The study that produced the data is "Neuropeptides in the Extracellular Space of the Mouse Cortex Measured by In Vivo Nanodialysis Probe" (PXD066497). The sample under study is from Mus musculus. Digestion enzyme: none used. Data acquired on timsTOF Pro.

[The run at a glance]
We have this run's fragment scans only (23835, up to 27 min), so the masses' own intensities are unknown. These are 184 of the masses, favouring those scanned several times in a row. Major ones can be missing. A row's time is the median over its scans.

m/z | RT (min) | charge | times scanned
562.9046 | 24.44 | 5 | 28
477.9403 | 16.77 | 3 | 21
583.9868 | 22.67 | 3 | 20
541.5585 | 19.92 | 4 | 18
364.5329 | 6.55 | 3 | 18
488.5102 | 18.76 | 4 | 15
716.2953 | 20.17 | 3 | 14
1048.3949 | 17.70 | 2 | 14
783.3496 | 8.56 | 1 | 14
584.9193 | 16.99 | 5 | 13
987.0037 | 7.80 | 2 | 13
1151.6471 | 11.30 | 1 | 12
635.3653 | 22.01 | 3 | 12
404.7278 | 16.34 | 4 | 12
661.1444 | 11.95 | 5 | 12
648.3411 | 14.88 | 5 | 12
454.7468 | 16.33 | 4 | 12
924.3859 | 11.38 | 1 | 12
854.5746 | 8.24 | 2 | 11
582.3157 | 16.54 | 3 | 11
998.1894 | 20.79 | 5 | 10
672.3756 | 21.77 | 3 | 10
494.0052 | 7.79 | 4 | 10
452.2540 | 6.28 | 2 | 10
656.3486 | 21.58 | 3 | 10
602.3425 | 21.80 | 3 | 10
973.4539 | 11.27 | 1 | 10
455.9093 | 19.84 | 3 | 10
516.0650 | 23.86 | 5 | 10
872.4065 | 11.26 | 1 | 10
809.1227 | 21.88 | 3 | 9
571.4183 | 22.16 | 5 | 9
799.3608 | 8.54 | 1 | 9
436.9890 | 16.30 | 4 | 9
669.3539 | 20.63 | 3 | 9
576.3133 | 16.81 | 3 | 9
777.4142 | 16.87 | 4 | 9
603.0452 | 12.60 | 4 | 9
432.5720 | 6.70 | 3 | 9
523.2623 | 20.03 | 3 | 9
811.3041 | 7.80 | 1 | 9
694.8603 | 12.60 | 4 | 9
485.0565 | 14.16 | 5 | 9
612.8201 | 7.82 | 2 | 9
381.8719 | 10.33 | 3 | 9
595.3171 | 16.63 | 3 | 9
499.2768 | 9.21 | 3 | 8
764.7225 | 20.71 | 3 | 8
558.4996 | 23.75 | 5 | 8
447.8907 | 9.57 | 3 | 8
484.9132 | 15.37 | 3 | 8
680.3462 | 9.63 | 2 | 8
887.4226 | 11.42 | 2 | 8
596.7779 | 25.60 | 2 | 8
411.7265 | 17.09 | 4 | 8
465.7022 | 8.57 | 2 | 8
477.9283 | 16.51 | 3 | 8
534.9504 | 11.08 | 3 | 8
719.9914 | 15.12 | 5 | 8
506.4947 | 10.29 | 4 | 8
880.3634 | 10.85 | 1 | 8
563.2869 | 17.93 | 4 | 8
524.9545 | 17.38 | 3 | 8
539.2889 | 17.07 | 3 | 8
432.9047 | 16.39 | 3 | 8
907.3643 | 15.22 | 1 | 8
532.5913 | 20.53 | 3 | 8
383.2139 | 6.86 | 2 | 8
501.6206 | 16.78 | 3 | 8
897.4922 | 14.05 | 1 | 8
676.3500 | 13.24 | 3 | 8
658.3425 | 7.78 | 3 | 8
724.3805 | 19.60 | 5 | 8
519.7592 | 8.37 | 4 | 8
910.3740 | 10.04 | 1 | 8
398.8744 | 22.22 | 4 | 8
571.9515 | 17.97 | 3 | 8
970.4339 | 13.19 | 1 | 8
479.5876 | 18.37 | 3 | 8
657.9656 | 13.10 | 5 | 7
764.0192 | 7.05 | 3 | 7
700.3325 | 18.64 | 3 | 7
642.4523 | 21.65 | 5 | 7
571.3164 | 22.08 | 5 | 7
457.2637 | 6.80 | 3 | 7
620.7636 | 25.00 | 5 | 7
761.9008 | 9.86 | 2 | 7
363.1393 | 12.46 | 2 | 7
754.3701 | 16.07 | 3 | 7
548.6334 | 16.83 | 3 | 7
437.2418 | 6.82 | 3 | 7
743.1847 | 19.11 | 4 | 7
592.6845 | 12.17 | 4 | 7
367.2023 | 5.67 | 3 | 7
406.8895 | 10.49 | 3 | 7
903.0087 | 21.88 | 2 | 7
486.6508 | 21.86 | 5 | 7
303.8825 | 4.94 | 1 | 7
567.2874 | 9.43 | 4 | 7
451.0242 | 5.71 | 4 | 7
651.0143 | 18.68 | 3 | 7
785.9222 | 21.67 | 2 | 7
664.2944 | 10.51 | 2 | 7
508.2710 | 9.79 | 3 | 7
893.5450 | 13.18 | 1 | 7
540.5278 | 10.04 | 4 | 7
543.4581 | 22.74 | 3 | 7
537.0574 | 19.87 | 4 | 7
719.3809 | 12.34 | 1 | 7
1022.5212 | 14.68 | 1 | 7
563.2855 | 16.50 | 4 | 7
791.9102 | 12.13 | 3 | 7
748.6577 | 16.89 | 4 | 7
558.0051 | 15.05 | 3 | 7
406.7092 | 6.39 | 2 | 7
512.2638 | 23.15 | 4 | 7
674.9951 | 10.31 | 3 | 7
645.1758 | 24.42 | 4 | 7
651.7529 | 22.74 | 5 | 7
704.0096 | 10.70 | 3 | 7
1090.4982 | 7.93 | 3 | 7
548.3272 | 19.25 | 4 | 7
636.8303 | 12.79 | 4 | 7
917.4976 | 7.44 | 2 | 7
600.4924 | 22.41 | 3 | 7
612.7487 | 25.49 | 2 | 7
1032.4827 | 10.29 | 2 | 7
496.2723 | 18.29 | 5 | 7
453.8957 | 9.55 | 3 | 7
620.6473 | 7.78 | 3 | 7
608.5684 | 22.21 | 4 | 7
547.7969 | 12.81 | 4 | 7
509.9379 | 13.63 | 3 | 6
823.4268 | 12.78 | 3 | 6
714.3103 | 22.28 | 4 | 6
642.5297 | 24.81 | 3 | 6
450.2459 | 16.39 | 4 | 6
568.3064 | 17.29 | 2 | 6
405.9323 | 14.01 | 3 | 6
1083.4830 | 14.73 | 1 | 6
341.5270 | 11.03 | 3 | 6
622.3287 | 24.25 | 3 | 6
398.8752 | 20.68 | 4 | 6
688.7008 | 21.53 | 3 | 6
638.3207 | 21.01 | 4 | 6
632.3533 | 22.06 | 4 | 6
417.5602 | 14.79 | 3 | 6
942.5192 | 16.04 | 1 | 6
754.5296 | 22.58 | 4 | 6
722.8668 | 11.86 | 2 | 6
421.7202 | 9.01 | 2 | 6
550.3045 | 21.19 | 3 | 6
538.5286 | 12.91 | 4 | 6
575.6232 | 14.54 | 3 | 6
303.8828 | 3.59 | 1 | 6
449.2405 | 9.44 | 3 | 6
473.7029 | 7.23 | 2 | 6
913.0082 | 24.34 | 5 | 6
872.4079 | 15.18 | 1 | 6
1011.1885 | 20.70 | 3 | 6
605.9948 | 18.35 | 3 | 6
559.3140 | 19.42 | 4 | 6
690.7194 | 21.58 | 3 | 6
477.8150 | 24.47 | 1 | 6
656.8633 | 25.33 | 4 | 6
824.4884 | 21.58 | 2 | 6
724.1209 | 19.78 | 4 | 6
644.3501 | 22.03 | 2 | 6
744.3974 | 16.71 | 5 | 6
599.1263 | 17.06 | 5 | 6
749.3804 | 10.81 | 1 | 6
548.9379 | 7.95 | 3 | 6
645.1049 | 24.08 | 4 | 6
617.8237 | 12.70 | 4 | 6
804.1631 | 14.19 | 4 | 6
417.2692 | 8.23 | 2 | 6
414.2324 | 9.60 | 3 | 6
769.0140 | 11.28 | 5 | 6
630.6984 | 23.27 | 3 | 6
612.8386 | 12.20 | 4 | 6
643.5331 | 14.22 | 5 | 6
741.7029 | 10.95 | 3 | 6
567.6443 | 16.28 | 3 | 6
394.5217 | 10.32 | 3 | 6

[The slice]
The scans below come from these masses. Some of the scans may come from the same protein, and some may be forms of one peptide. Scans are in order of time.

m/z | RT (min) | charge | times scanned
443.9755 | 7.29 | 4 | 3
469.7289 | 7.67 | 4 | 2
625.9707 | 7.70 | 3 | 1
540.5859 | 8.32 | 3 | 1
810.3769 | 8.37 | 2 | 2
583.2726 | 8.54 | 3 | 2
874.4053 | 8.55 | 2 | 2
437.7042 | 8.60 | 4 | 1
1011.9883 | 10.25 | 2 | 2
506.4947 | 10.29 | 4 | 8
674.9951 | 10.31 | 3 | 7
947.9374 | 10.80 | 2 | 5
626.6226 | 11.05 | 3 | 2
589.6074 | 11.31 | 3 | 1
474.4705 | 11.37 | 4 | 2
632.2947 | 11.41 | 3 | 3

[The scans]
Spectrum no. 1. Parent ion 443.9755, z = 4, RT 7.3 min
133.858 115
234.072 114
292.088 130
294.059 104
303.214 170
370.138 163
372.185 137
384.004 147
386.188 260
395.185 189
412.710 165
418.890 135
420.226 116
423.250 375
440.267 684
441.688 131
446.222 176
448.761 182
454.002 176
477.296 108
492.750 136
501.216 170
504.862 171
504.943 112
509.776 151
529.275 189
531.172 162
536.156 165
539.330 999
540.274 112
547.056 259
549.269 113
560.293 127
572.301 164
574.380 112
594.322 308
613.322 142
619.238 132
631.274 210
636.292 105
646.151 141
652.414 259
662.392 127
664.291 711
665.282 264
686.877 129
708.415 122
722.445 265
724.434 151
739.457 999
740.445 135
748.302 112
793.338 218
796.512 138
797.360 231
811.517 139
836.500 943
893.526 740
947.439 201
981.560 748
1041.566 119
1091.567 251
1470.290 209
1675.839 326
Assigned peaks:
303.21,y2
440.27,y3
652.41,y5
739.46,y6
836.50,y7
893.53,y8
549.27,b4
664.29,b5
793.34,b6
423.25,y3-NH3
722.45,y6-NH3
636.29,a5
Proposed sequence: KQEYDESGPSIVHRK, 0.99
From: Actin, cytoplasmic 1 (Actb, P60710) (or a close relative)

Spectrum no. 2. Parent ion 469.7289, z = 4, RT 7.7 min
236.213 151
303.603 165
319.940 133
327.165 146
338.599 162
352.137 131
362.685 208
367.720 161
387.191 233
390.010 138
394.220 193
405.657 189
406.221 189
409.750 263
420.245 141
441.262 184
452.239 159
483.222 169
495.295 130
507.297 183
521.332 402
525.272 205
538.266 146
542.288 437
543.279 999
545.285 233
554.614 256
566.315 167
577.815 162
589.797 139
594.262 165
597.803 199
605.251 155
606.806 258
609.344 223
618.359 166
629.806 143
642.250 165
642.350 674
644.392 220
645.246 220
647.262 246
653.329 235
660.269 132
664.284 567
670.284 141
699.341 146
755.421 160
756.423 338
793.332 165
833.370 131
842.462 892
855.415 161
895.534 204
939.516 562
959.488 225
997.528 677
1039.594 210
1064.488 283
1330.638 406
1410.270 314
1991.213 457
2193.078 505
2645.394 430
Compared with scan 1, this peptide measures about 103.01 Da heavier. Shared peaks include scan 1's b5 and b6. Shifted by that mass: that scan's y2 to 406.22 (y3 here), y3 to 543.28 (y4 here), y5 to 755.42 (y6 here), y6 to 842.46 (y7 here), y7 to 939.52 (y8 here).
Assigned peaks:
406.22,y3
543.28,y4
642.35,y5
755.42,y6
842.46,y7
939.52,y8
542.29,y10 2+
606.81,y11 2+
664.28,b5
793.33,b6
525.27,y4-H2O
597.80,y11-H2O 2+
647.26,b5-NH3
521.33,internal VHRK
Proposed sequence: KQEYDESGPSIVHRKC, 0.99
From: Actin, cytoplasmic 1 (Actb, P60710) (or a close relative)

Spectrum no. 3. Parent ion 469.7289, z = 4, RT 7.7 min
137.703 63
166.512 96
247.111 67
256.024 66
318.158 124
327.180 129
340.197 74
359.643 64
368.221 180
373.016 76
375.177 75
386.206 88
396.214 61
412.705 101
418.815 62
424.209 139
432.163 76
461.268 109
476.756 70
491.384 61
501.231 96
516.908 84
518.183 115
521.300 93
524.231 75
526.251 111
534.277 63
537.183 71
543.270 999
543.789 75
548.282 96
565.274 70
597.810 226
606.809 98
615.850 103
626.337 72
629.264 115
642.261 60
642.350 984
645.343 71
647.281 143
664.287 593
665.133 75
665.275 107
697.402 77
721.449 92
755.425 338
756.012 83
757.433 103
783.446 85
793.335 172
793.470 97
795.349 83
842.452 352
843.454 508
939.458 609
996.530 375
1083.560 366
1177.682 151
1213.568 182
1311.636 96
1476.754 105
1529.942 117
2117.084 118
The same precursor as scan 2 and at about the same time. Recurring here: that scan's b5, b6, y4, y5, y6, y7 and y11 2+.
Assigned peaks:
543.27,y4
642.35,y5
755.43,y6
842.45,y7
996.53,y9
1083.56,y10
606.81,y11 2+
386.21,b3
664.29,b5
793.34,b6
526.25,y4-NH3
597.81,y11-H2O 2+
432.16,b7-NH3 2+
Proposed sequence: KQEYDESGPSIVHRKC, 0.90
From: Actin, cytoplasmic 1 (Actb, P60710) (or a close relative)

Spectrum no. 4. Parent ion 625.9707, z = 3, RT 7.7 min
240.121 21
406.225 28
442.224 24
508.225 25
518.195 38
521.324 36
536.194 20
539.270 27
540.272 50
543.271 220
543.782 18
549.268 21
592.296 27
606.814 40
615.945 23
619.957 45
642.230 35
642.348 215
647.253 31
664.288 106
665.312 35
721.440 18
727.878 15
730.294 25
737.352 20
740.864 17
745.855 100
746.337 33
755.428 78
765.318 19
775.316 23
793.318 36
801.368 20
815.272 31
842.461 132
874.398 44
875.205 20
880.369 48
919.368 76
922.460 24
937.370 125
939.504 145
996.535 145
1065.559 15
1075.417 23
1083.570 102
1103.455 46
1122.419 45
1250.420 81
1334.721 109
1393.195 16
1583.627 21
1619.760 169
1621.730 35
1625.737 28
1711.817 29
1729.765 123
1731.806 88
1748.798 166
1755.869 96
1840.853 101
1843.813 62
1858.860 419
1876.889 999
Same neutral mass as scan 2, in a different charge state and at about the same time. The peaks in common include scan 2's b5, y3, y5, y6, y7, y8 and y11 2+.
Assigned peaks:
406.23,y3
642.35,y5
755.43,y6
842.46,y7
939.50,y8
996.54,y9
1083.57,y10
606.81,y11 2+
745.86,y13 2+
1619.76,y14
874.40,y15 2+
549.27,b4
664.29,b5
880.37,b7
1065.56,y10-H2O
737.35,y13-NH3 2+
801.37,y14-H2O 2+
1729.77,y15-H2O
775.32,b6-H2O
919.37,b8-H2O
1103.46,b10-H2O
619.96,prec-H2O 3+
536.19,internal QEYD
Proposed sequence: KQEYDESGPSIVHRKC, 0.99
From: Actin, cytoplasmic 1 (Actb, P60710) (or a close relative)

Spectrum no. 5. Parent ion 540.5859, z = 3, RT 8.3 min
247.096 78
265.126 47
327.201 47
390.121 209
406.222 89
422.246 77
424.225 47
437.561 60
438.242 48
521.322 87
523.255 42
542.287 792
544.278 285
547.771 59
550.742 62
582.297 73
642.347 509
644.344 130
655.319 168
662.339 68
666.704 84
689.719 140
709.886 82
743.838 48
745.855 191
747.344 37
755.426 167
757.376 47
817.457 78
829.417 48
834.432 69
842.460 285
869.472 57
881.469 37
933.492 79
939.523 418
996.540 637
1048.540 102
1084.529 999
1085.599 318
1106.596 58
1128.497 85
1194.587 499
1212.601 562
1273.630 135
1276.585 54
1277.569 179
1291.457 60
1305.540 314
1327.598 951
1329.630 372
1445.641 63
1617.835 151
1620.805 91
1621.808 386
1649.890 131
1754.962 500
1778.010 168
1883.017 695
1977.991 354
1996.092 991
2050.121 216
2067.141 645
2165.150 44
Compared with scan 2, this peptide measures about 256.15 Da lighter. The peaks in common include scan 2's y3, y5, y6, y7, y8 and y10 2+.
Assigned peaks:
406.22,y3
642.35,y5
755.43,y6
842.46,y7
939.52,y8
996.54,y9
542.29,y10 2+
1212.60,y11
745.86,y13 2+
1194.59,y11-H2O
655.32,y12-H2O 2+
390.12,b3-H2O
Proposed sequence: EYDESGPSIVHRKC, 0.99
From: Actin, cytoplasmic 1 (Actb, P60710) (or a close relative)

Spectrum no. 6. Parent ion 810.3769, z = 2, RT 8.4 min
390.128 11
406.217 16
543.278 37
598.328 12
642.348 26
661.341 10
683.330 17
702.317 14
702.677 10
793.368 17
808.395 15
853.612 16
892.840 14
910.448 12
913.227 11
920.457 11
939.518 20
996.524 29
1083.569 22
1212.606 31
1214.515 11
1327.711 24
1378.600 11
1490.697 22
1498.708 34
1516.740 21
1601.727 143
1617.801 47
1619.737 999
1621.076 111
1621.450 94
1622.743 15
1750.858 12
The same neutral mass as scan 5, at another charge and at about the same time. Recurring here: that scan's y3, y5, y8, y9 and y11.
Assigned peaks:
406.22,y3
543.28,y4
642.35,y5
939.52,y8
996.52,y9
1083.57,y10
1212.61,y11
1490.70,y13
1214.52,b11
1498.71,b13
390.13,b3-H2O
1619.74,prec
Proposed sequence: EYDESGPSIVHRKC, 0.90
From: Actin, cytoplasmic 1 (Actb, P60710) (or a close relative)

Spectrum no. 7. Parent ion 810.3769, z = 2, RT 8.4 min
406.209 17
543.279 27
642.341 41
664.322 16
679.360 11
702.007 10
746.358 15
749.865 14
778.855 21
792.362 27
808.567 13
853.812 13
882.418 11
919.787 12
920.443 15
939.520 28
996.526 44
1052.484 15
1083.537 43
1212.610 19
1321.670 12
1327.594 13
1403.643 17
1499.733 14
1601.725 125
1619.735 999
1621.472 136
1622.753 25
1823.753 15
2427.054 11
The same precursor as scan 6 and at about the same time. Shared peaks include scan 6's y4, y5, y8 and y11.
Assigned peaks:
543.28,y4
642.34,y5
939.52,y8
1212.61,y11
664.32,y12 2+
749.87,b13 2+
1619.74,prec
Proposed sequence: EYDESGPSIVHRKC, 0.90
From: Actin, cytoplasmic 1 (Actb, P60710) (or a close relative)

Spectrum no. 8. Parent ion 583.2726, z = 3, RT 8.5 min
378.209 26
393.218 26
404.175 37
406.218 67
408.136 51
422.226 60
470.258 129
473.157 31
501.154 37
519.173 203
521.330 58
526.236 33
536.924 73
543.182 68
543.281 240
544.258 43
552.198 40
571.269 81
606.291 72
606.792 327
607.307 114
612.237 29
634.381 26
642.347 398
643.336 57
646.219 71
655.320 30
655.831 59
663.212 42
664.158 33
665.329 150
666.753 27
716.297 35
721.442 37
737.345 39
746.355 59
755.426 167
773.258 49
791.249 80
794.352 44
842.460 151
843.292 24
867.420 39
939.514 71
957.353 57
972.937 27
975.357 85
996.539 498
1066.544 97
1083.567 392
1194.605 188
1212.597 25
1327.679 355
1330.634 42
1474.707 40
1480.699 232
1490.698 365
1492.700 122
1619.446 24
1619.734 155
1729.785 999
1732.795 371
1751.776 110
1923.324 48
Against scan 6, the neutral mass is about 128.06 Da heavier. Shared peaks include that scan's y3, y4, y5, y8, y9, y10, y11 and y13.
Assigned peaks:
406.22,y3
543.28,y4
642.35,y5
755.43,y6
842.46,y7
939.51,y8
470.26,y8 2+
996.54,y9
1083.57,y10
1212.60,y11
1490.70,y13
1619.73,y14
1066.54,y10-NH3
1194.61,y11-H2O
655.32,y12-H2O 2+
737.35,y13-NH3 2+
519.17,b4-NH3
975.36,b9-H2O
1480.70,b13-H2O
408.14,internal EYD
521.33,internal VHRK
Proposed sequence: QEYDESGPSIVHRKC, 0.99
From: Actin, cytoplasmic 1 (Actb, P60710) (or a close relative)

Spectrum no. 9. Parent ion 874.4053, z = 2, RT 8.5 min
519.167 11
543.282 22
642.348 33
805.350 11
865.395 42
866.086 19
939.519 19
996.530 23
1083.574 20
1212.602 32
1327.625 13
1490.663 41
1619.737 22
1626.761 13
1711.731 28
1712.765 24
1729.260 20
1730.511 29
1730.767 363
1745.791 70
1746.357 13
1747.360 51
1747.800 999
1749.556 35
Same neutral mass as scan 8, at another charge and at about the same time. Recurring here: scan 8's y4, y5, y8, y9, y10, y11 and y14.
Assigned peaks:
543.28,y4
642.35,y5
939.52,y8
996.53,y9
1083.57,y10
1212.60,y11
1327.63,y12
1619.74,y14
1626.76,b14
519.17,b4-NH3
865.40,prec-H2O 2+
1747.80,prec
Proposed sequence: QEYDESGPSIVHRKC, 0.90
From: Actin, cytoplasmic 1 (Actb, P60710) (or a close relative)

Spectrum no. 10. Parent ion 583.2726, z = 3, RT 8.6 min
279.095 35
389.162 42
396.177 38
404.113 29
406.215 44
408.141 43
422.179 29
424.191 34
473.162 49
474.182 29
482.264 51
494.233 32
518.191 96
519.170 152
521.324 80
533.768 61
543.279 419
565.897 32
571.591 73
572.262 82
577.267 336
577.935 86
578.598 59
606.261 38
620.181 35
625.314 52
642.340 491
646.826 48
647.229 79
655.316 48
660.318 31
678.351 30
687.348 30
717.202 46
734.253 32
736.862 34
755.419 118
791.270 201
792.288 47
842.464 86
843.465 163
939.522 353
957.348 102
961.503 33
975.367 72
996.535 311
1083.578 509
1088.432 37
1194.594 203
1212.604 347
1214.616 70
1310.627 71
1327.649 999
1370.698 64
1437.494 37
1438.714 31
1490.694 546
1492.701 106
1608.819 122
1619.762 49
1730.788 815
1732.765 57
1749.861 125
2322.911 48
The same precursor as scan 8 and at about the same time. Shared peaks include scan 8's y6, y7, y8, y9, y10, y11, y13 and y14.
Assigned peaks:
406.22,y3
543.28,y4
642.34,y5
755.42,y6
842.46,y7
939.52,y8
996.54,y9
1083.58,y10
1212.60,y11
1327.65,y12
1490.69,y13
1619.76,y14
625.31,y5-NH3
533.77,y10-NH3 2+
1194.59,y11-H2O
1310.63,y12-NH3
655.32,y12-H2O 2+
736.86,y13-H2O 2+
518.19,b4-H2O
519.17,b4-NH3
647.23,b5-H2O
734.25,b6-H2O
791.27,b7-H2O
975.37,b9-H2O
1088.43,b10-H2O
577.27,prec-H2O 3+
279.10,internal YD
408.14,internal EYD
521.32,internal VHRK
Proposed sequence: QEYDESGPSIVHRKC, 0.99
From: Actin, cytoplasmic 1 (Actb, P60710) (or a close relative)

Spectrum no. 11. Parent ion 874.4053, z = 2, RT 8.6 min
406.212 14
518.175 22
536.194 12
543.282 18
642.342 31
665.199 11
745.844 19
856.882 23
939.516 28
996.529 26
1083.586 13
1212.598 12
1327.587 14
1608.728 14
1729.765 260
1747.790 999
Same precursor as scan 9 and at about the same time. The peaks in common include that scan's y4, y5, y8, y9, y10 and y11.
Assigned peaks:
406.21,y3
543.28,y4
642.34,y5
939.52,y8
996.53,y9
1083.59,y10
1212.60,y11
745.84,y13 2+
536.19,b4
518.18,b4-H2O
1608.73,b14-H2O
1747.79,prec
Proposed sequence: QEYDESGPSIVHRKC, 0.90
From: Actin, cytoplasmic 1 (Actb, P60710) (or a close relative)

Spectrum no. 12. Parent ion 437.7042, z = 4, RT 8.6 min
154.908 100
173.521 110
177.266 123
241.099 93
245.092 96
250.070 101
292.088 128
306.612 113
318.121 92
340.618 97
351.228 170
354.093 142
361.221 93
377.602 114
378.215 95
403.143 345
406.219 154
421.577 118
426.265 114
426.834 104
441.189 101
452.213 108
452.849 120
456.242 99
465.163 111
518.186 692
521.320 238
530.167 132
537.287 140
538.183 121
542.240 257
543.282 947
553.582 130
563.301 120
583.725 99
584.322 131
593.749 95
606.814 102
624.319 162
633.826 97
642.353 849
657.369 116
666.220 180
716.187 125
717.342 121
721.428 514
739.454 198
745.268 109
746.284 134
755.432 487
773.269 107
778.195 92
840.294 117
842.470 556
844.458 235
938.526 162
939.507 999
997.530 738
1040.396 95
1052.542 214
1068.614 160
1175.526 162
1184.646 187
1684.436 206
The same neutral mass as scan 8, at another charge and at about the same time. Recurring here: scan 8's y3, y4, y5, y6, y7 and y8.
Assigned peaks:
406.22,y3
543.28,y4
642.35,y5
755.43,y6
378.22,y6 2+
842.47,y7
939.51,y8
606.81,y11 2+
518.19,b4-H2O
Proposed sequence: QEYDESGPSIVHRKC, 0.99
From: Actin, cytoplasmic 1 (Actb, P60710) (or a close relative)

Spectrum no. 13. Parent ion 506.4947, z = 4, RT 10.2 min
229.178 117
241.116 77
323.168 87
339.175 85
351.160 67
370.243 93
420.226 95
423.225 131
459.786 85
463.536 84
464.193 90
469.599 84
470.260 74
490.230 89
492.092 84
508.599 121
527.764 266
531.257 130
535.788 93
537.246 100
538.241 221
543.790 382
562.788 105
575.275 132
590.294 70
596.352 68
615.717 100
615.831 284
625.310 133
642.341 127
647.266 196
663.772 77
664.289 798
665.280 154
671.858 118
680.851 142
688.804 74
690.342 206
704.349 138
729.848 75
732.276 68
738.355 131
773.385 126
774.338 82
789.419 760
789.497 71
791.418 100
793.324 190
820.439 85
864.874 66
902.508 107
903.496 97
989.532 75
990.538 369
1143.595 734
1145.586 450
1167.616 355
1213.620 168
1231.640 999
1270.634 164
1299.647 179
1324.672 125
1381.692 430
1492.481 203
Compared with scan 4, the neutral mass is about 147.06 Da heavier. Shared peaks include that scan's b5. Shifted by that mass: that scan's y5 to 789.42 (y6 here), y6 to 902.51 (y7 here), y7 to 989.53 (y8 here), y9 to 1143.60 (y10 here).
Assigned peaks:
690.34,y5
789.42,y6
902.51,y7
989.53,y8
543.79,y9 2+
1143.60,y10
615.83,y11 2+
664.29,b5
793.32,b6
1213.62,y11-NH3
531.26,b4-H2O
647.27,b5-NH3
Proposed sequence: KQEYDESGPSIVHRKCF, 0.99
From: Actin, cytoplasmic 1 (Actb, P60710) (or a close relative)

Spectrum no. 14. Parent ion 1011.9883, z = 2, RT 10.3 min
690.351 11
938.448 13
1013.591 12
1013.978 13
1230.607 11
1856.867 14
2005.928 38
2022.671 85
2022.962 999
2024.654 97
Assigned peaks:
690.35,y5
2022.96,prec
Proposed sequence: KQEYDESGPSIVHRKCF, 0.60
From: Actin, cytoplasmic 1 (Actb, P60710) (or a close relative), if the peptide is right

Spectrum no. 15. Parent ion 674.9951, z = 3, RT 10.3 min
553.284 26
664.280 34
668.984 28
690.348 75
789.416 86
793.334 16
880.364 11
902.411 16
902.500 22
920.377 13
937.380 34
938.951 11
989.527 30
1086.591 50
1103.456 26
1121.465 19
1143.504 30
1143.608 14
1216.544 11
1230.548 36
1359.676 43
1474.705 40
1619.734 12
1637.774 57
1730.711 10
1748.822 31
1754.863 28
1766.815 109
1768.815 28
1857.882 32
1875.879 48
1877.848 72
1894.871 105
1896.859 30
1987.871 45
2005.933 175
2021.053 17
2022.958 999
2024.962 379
The same neutral mass as scan 13, at another charge and at about the same time. Recurring here: that scan's b6, y5, y6, y7, y8 and y10.
Assigned peaks:
553.28,y4
690.35,y5
789.42,y6
902.50,y7
989.53,y8
1086.59,y9
1143.61,y10
1359.68,y12
1474.71,y13
1637.77,y14
1766.82,y15
1894.87,y16
793.33,b6
880.36,b7
937.38,b8
1121.47,b10
1754.86,b15
1857.88,b16
1619.73,y14-H2O
1748.82,y15-H2O
1877.85,y16-NH3
1103.46,b10-H2O
1216.54,b11-H2O
668.98,prec-H2O 3+
2022.96,prec
Proposed sequence: KQEYDESGPSIVHRKCF, 0.99
From: Actin, cytoplasmic 1 (Actb, P60710) (or a close relative)

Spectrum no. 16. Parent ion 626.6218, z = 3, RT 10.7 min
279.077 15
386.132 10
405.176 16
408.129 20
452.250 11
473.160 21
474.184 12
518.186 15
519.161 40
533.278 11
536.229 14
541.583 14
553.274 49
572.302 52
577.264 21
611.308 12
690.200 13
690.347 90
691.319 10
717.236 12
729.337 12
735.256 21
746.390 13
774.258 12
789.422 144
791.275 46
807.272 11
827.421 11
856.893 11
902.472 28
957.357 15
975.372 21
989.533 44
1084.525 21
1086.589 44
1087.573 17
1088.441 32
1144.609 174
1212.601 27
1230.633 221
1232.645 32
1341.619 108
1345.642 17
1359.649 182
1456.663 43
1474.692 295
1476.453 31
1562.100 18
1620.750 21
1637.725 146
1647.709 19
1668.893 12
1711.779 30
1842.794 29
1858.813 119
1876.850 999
Compared with scan 13, the neutral mass is about 145.11 Da lighter. Shared peaks include scan 13's y5, y6 and y8.
Assigned peaks:
690.35,y5
789.42,y6
989.53,y8
1086.59,y9
572.30,y10 2+
1230.63,y11
1474.69,y13
735.26,b6
856.89,b15 2+
729.34,y13-NH3 2+
1620.75,y14-NH3
386.13,b3-H2O
717.24,b6-H2O
774.26,b7-H2O
Proposed sequence: [Gln->pyro-Glu]-QEYDESGPSIVHRKCF, 0.99
From: Actin, cytoplasmic 1 (Actb, P60710) (or a close relative)

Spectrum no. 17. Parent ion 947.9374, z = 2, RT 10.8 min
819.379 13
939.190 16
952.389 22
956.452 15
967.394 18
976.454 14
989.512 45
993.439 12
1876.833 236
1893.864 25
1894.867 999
Assigned peaks:
819.38,y14 2+
1894.87,prec
Proposed sequence: QEYDESGPSIVHRKCF, 0.60
From: Actin, cytoplasmic 1 (Actb, P60710) (or a close relative), if the peptide is right

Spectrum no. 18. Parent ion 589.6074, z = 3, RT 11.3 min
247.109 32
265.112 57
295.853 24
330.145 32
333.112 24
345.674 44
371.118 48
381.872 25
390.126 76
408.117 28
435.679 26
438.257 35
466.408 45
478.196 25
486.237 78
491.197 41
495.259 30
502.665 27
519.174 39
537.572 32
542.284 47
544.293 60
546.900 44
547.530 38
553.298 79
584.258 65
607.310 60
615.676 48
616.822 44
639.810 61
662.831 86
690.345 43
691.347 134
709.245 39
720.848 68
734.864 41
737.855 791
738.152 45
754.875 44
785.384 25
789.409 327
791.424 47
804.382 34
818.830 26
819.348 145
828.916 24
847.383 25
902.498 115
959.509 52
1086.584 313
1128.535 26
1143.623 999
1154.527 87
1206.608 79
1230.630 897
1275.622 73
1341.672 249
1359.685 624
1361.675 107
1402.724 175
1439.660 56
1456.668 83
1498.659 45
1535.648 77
Against scan 6, this peptide measures about 147.06 Da heavier. Shifted by that mass: that scan's y4 to 690.35 (y5 here), y5 to 789.41 (y6 here), y8 to 1086.58 (y9 here), y10 to 1230.63 (y11 here), y11 to 1359.69 (y12 here).
Assigned peaks:
553.30,y4
690.35,y5
345.67,y5 2+
789.41,y6
902.50,y7
495.26,y8 2+
1086.58,y9
1143.62,y10
1230.63,y11
1359.69,y12
737.86,y13 2+
607.31,y11-NH3 2+
1341.67,y12-H2O
1456.67,y13-H2O
390.13,b3-H2O
519.17,b4-H2O
265.11,a2
Proposed sequence: EYDESGPSIVHRKCF, 0.99
From: Actin, cytoplasmic 1 (Actb, P60710) (or a close relative)

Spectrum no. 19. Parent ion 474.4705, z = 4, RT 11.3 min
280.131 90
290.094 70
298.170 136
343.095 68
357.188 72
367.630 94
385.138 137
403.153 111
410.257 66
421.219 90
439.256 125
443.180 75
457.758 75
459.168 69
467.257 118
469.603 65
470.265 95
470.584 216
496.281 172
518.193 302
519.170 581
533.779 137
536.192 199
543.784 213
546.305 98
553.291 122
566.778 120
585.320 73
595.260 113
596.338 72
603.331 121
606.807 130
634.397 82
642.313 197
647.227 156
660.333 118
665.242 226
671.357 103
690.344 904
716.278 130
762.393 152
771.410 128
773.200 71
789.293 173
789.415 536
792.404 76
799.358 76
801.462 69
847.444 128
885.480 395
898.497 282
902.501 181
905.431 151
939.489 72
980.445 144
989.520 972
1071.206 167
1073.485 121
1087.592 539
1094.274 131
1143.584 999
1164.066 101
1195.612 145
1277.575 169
Relative to scan 16, the neutral mass is about 17.01 Da heavier. Recurring here: scan 16's y5, y6 and y8.
Assigned peaks:
553.29,y4
690.34,y5
789.42,y6
902.50,y7
989.52,y8
536.19,b4
665.24,b5
885.48,y7-NH3
606.81,y11-H2O 2+
518.19,b4-H2O
519.17,b4-NH3
647.23,b5-H2O
Proposed sequence: QEYDESGPSIVHRKCF, 0.90
From: Actin, cytoplasmic 1 (Actb, P60710) (or a close relative)

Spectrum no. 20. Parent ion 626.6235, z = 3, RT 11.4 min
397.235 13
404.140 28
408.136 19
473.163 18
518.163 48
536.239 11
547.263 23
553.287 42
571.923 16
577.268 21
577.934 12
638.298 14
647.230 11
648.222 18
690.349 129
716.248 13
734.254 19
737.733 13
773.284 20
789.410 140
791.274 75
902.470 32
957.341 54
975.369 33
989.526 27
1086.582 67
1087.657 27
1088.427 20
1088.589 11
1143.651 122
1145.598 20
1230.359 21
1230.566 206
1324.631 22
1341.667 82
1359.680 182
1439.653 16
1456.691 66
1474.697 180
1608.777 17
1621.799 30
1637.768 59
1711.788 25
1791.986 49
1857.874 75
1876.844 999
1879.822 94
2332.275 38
The same precursor as scan 16. Recurring here: scan 16's y5, y6, y8, y9 and y13.
Assigned peaks:
553.29,y4
690.35,y5
789.41,y6
989.53,y8
1086.58,y9
1359.68,y12
1474.70,y13
1637.77,y14
404.14,b3
648.22,b5
1341.67,y12-H2O
1456.69,y13-H2O
408.14,internal EYD
Proposed sequence: [Gln->pyro-Glu]-QEYDESGPSIVHRKCF, 0.99
From: Actin, cytoplasmic 1 (Actb, P60710) (or a close relative)

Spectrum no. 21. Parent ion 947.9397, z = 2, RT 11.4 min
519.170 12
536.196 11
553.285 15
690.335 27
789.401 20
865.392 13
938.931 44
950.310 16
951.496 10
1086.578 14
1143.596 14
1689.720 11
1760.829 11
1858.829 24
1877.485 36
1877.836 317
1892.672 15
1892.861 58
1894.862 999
Against scan 15, the neutral mass is about 128.10 Da lighter. Recurring here: scan 15's y4, y9 and y10.
Assigned peaks:
553.29,y4
1086.58,y9
1143.60,y10
536.20,b4
865.39,b15 2+
519.17,b4-NH3
938.93,prec-H2O 2+
1894.86,prec
Proposed sequence: QEYDESGPSIVHRKCF, 0.90
From: Actin, cytoplasmic 1 (Actb, P60710) (or a close relative)

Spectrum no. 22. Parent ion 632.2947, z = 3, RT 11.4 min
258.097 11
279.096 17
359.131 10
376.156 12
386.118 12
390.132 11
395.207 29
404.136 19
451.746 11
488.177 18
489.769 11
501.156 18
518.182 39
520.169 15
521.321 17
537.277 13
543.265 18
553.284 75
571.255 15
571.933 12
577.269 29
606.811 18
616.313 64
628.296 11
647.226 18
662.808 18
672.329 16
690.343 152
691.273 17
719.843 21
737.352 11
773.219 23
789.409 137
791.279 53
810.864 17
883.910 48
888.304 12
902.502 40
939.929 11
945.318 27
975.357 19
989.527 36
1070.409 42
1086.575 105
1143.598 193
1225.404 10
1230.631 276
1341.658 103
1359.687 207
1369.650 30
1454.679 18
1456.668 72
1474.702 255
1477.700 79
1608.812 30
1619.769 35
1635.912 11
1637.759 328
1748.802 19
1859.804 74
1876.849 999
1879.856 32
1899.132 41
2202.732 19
The same neutral mass as scan 21, in a different charge state and at about the same time. Shared peaks include scan 21's y4, y9 and y10.
Assigned peaks:
553.28,y4
690.34,y5
789.41,y6
395.21,y6 2+
902.50,y7
451.75,y7 2+
989.53,y8
1086.58,y9
1143.60,y10
1230.63,y11
1359.69,y12
1474.70,y13
1637.76,y14
883.91,y15 2+
606.81,y11-H2O 2+
1341.66,y12-H2O
1456.67,y13-H2O
1619.77,y14-H2O
810.86,y14-NH3 2+
1748.80,y15-H2O
404.14,b3-NH3
518.18,b4-H2O
647.23,b5-H2O
791.28,b7-H2O
975.36,b9-H2O
279.10,internal YD
Proposed sequence: QEYDESGPSIVHRKCF, 0.99
From: Actin, cytoplasmic 1 (Actb, P60710) (or a close relative)

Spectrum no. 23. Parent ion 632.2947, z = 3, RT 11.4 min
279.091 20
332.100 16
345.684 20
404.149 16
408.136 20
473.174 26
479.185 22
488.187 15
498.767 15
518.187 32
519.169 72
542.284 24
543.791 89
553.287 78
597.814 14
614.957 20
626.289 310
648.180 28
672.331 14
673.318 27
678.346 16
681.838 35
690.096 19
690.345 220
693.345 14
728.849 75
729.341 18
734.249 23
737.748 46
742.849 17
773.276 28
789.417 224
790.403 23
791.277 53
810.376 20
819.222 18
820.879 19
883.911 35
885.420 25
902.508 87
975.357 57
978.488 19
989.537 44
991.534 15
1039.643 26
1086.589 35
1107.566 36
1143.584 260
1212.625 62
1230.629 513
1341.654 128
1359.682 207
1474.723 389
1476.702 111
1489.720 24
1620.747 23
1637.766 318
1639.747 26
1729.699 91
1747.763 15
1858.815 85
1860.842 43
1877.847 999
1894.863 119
Same precursor as scan 22 and at about the same time. Recurring here: scan 22's y7, y8, y9, y11, y12, y13, y14 and y15 2+.
Assigned peaks:
553.29,y4
690.35,y5
345.68,y5 2+
789.42,y6
902.51,y7
989.54,y8
1086.59,y9
543.79,y9 2+
1230.63,y11
1359.68,y12
1474.72,y13
1637.77,y14
883.91,y15 2+
673.32,y5-NH3
1212.63,y11-H2O
1341.65,y12-H2O
728.85,y13-H2O 2+
729.34,y13-NH3 2+
1620.75,y14-NH3
810.38,y14-H2O 2+
404.15,b3-NH3
518.19,b4-H2O
519.17,b4-NH3
734.25,b6-H2O
791.28,b7-H2O
975.36,b9-H2O
626.29,prec-H2O 3+
1894.86,prec
Proposed sequence: QEYDESGPSIVHRKCF, 0.99
From: Actin, cytoplasmic 1 (Actb, P60710) (or a close relative)

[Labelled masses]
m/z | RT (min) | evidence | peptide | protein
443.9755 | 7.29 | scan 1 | KQEYDESGPSIVHRK | Actb (or a close relative)
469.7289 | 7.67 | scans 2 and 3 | KQEYDESGPSIVHRKC | Actb (or a close relative)
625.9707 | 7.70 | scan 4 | KQEYDESGPSIVHRKC | Actb (or a close relative)
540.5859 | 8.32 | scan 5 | EYDESGPSIVHRKC | Actb (or a close relative)
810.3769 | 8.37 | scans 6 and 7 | EYDESGPSIVHRKC | Actb (or a close relative)
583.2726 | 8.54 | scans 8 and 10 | QEYDESGPSIVHRKC | Actb (or a close relative)
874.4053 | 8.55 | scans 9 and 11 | QEYDESGPSIVHRKC | Actb (or a close relative)
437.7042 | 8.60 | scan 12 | QEYDESGPSIVHRKC | Actb (or a close relative)
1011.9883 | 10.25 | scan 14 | KQEYDESGPSIVHRKCF (uncertain) | Actb (or a close relative), if the peptide is right
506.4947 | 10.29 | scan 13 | KQEYDESGPSIVHRKCF | Actb (or a close relative)
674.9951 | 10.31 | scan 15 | KQEYDESGPSIVHRKCF | Actb (or a close relative)
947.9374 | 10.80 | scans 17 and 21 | QEYDESGPSIVHRKCF | Actb (or a close relative)
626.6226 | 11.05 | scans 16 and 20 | [Gln->pyro-Glu]-QEYDESGPSIVHRKCF | Actb (or a close relative)
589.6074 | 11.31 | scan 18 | EYDESGPSIVHRKCF | Actb (or a close relative)
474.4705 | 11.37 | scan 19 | QEYDESGPSIVHRKCF | Actb (or a close relative)
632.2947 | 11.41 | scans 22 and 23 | QEYDESGPSIVHRKCF | Actb (or a close relative)

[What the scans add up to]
- Scans 1, 2, 3, 4, 5, 6, 7, 8, 9, 10, 11, 12, 13, 15, 16, 18, 19, 20, 21, 22 and 23: 7 peptides of Actin, cytoplasmic 1 (Actb, P60710). These scans cover residues 359-375 of its 375 residues. Each could also come from a close relative. Scans 14 and 17 may belong here too.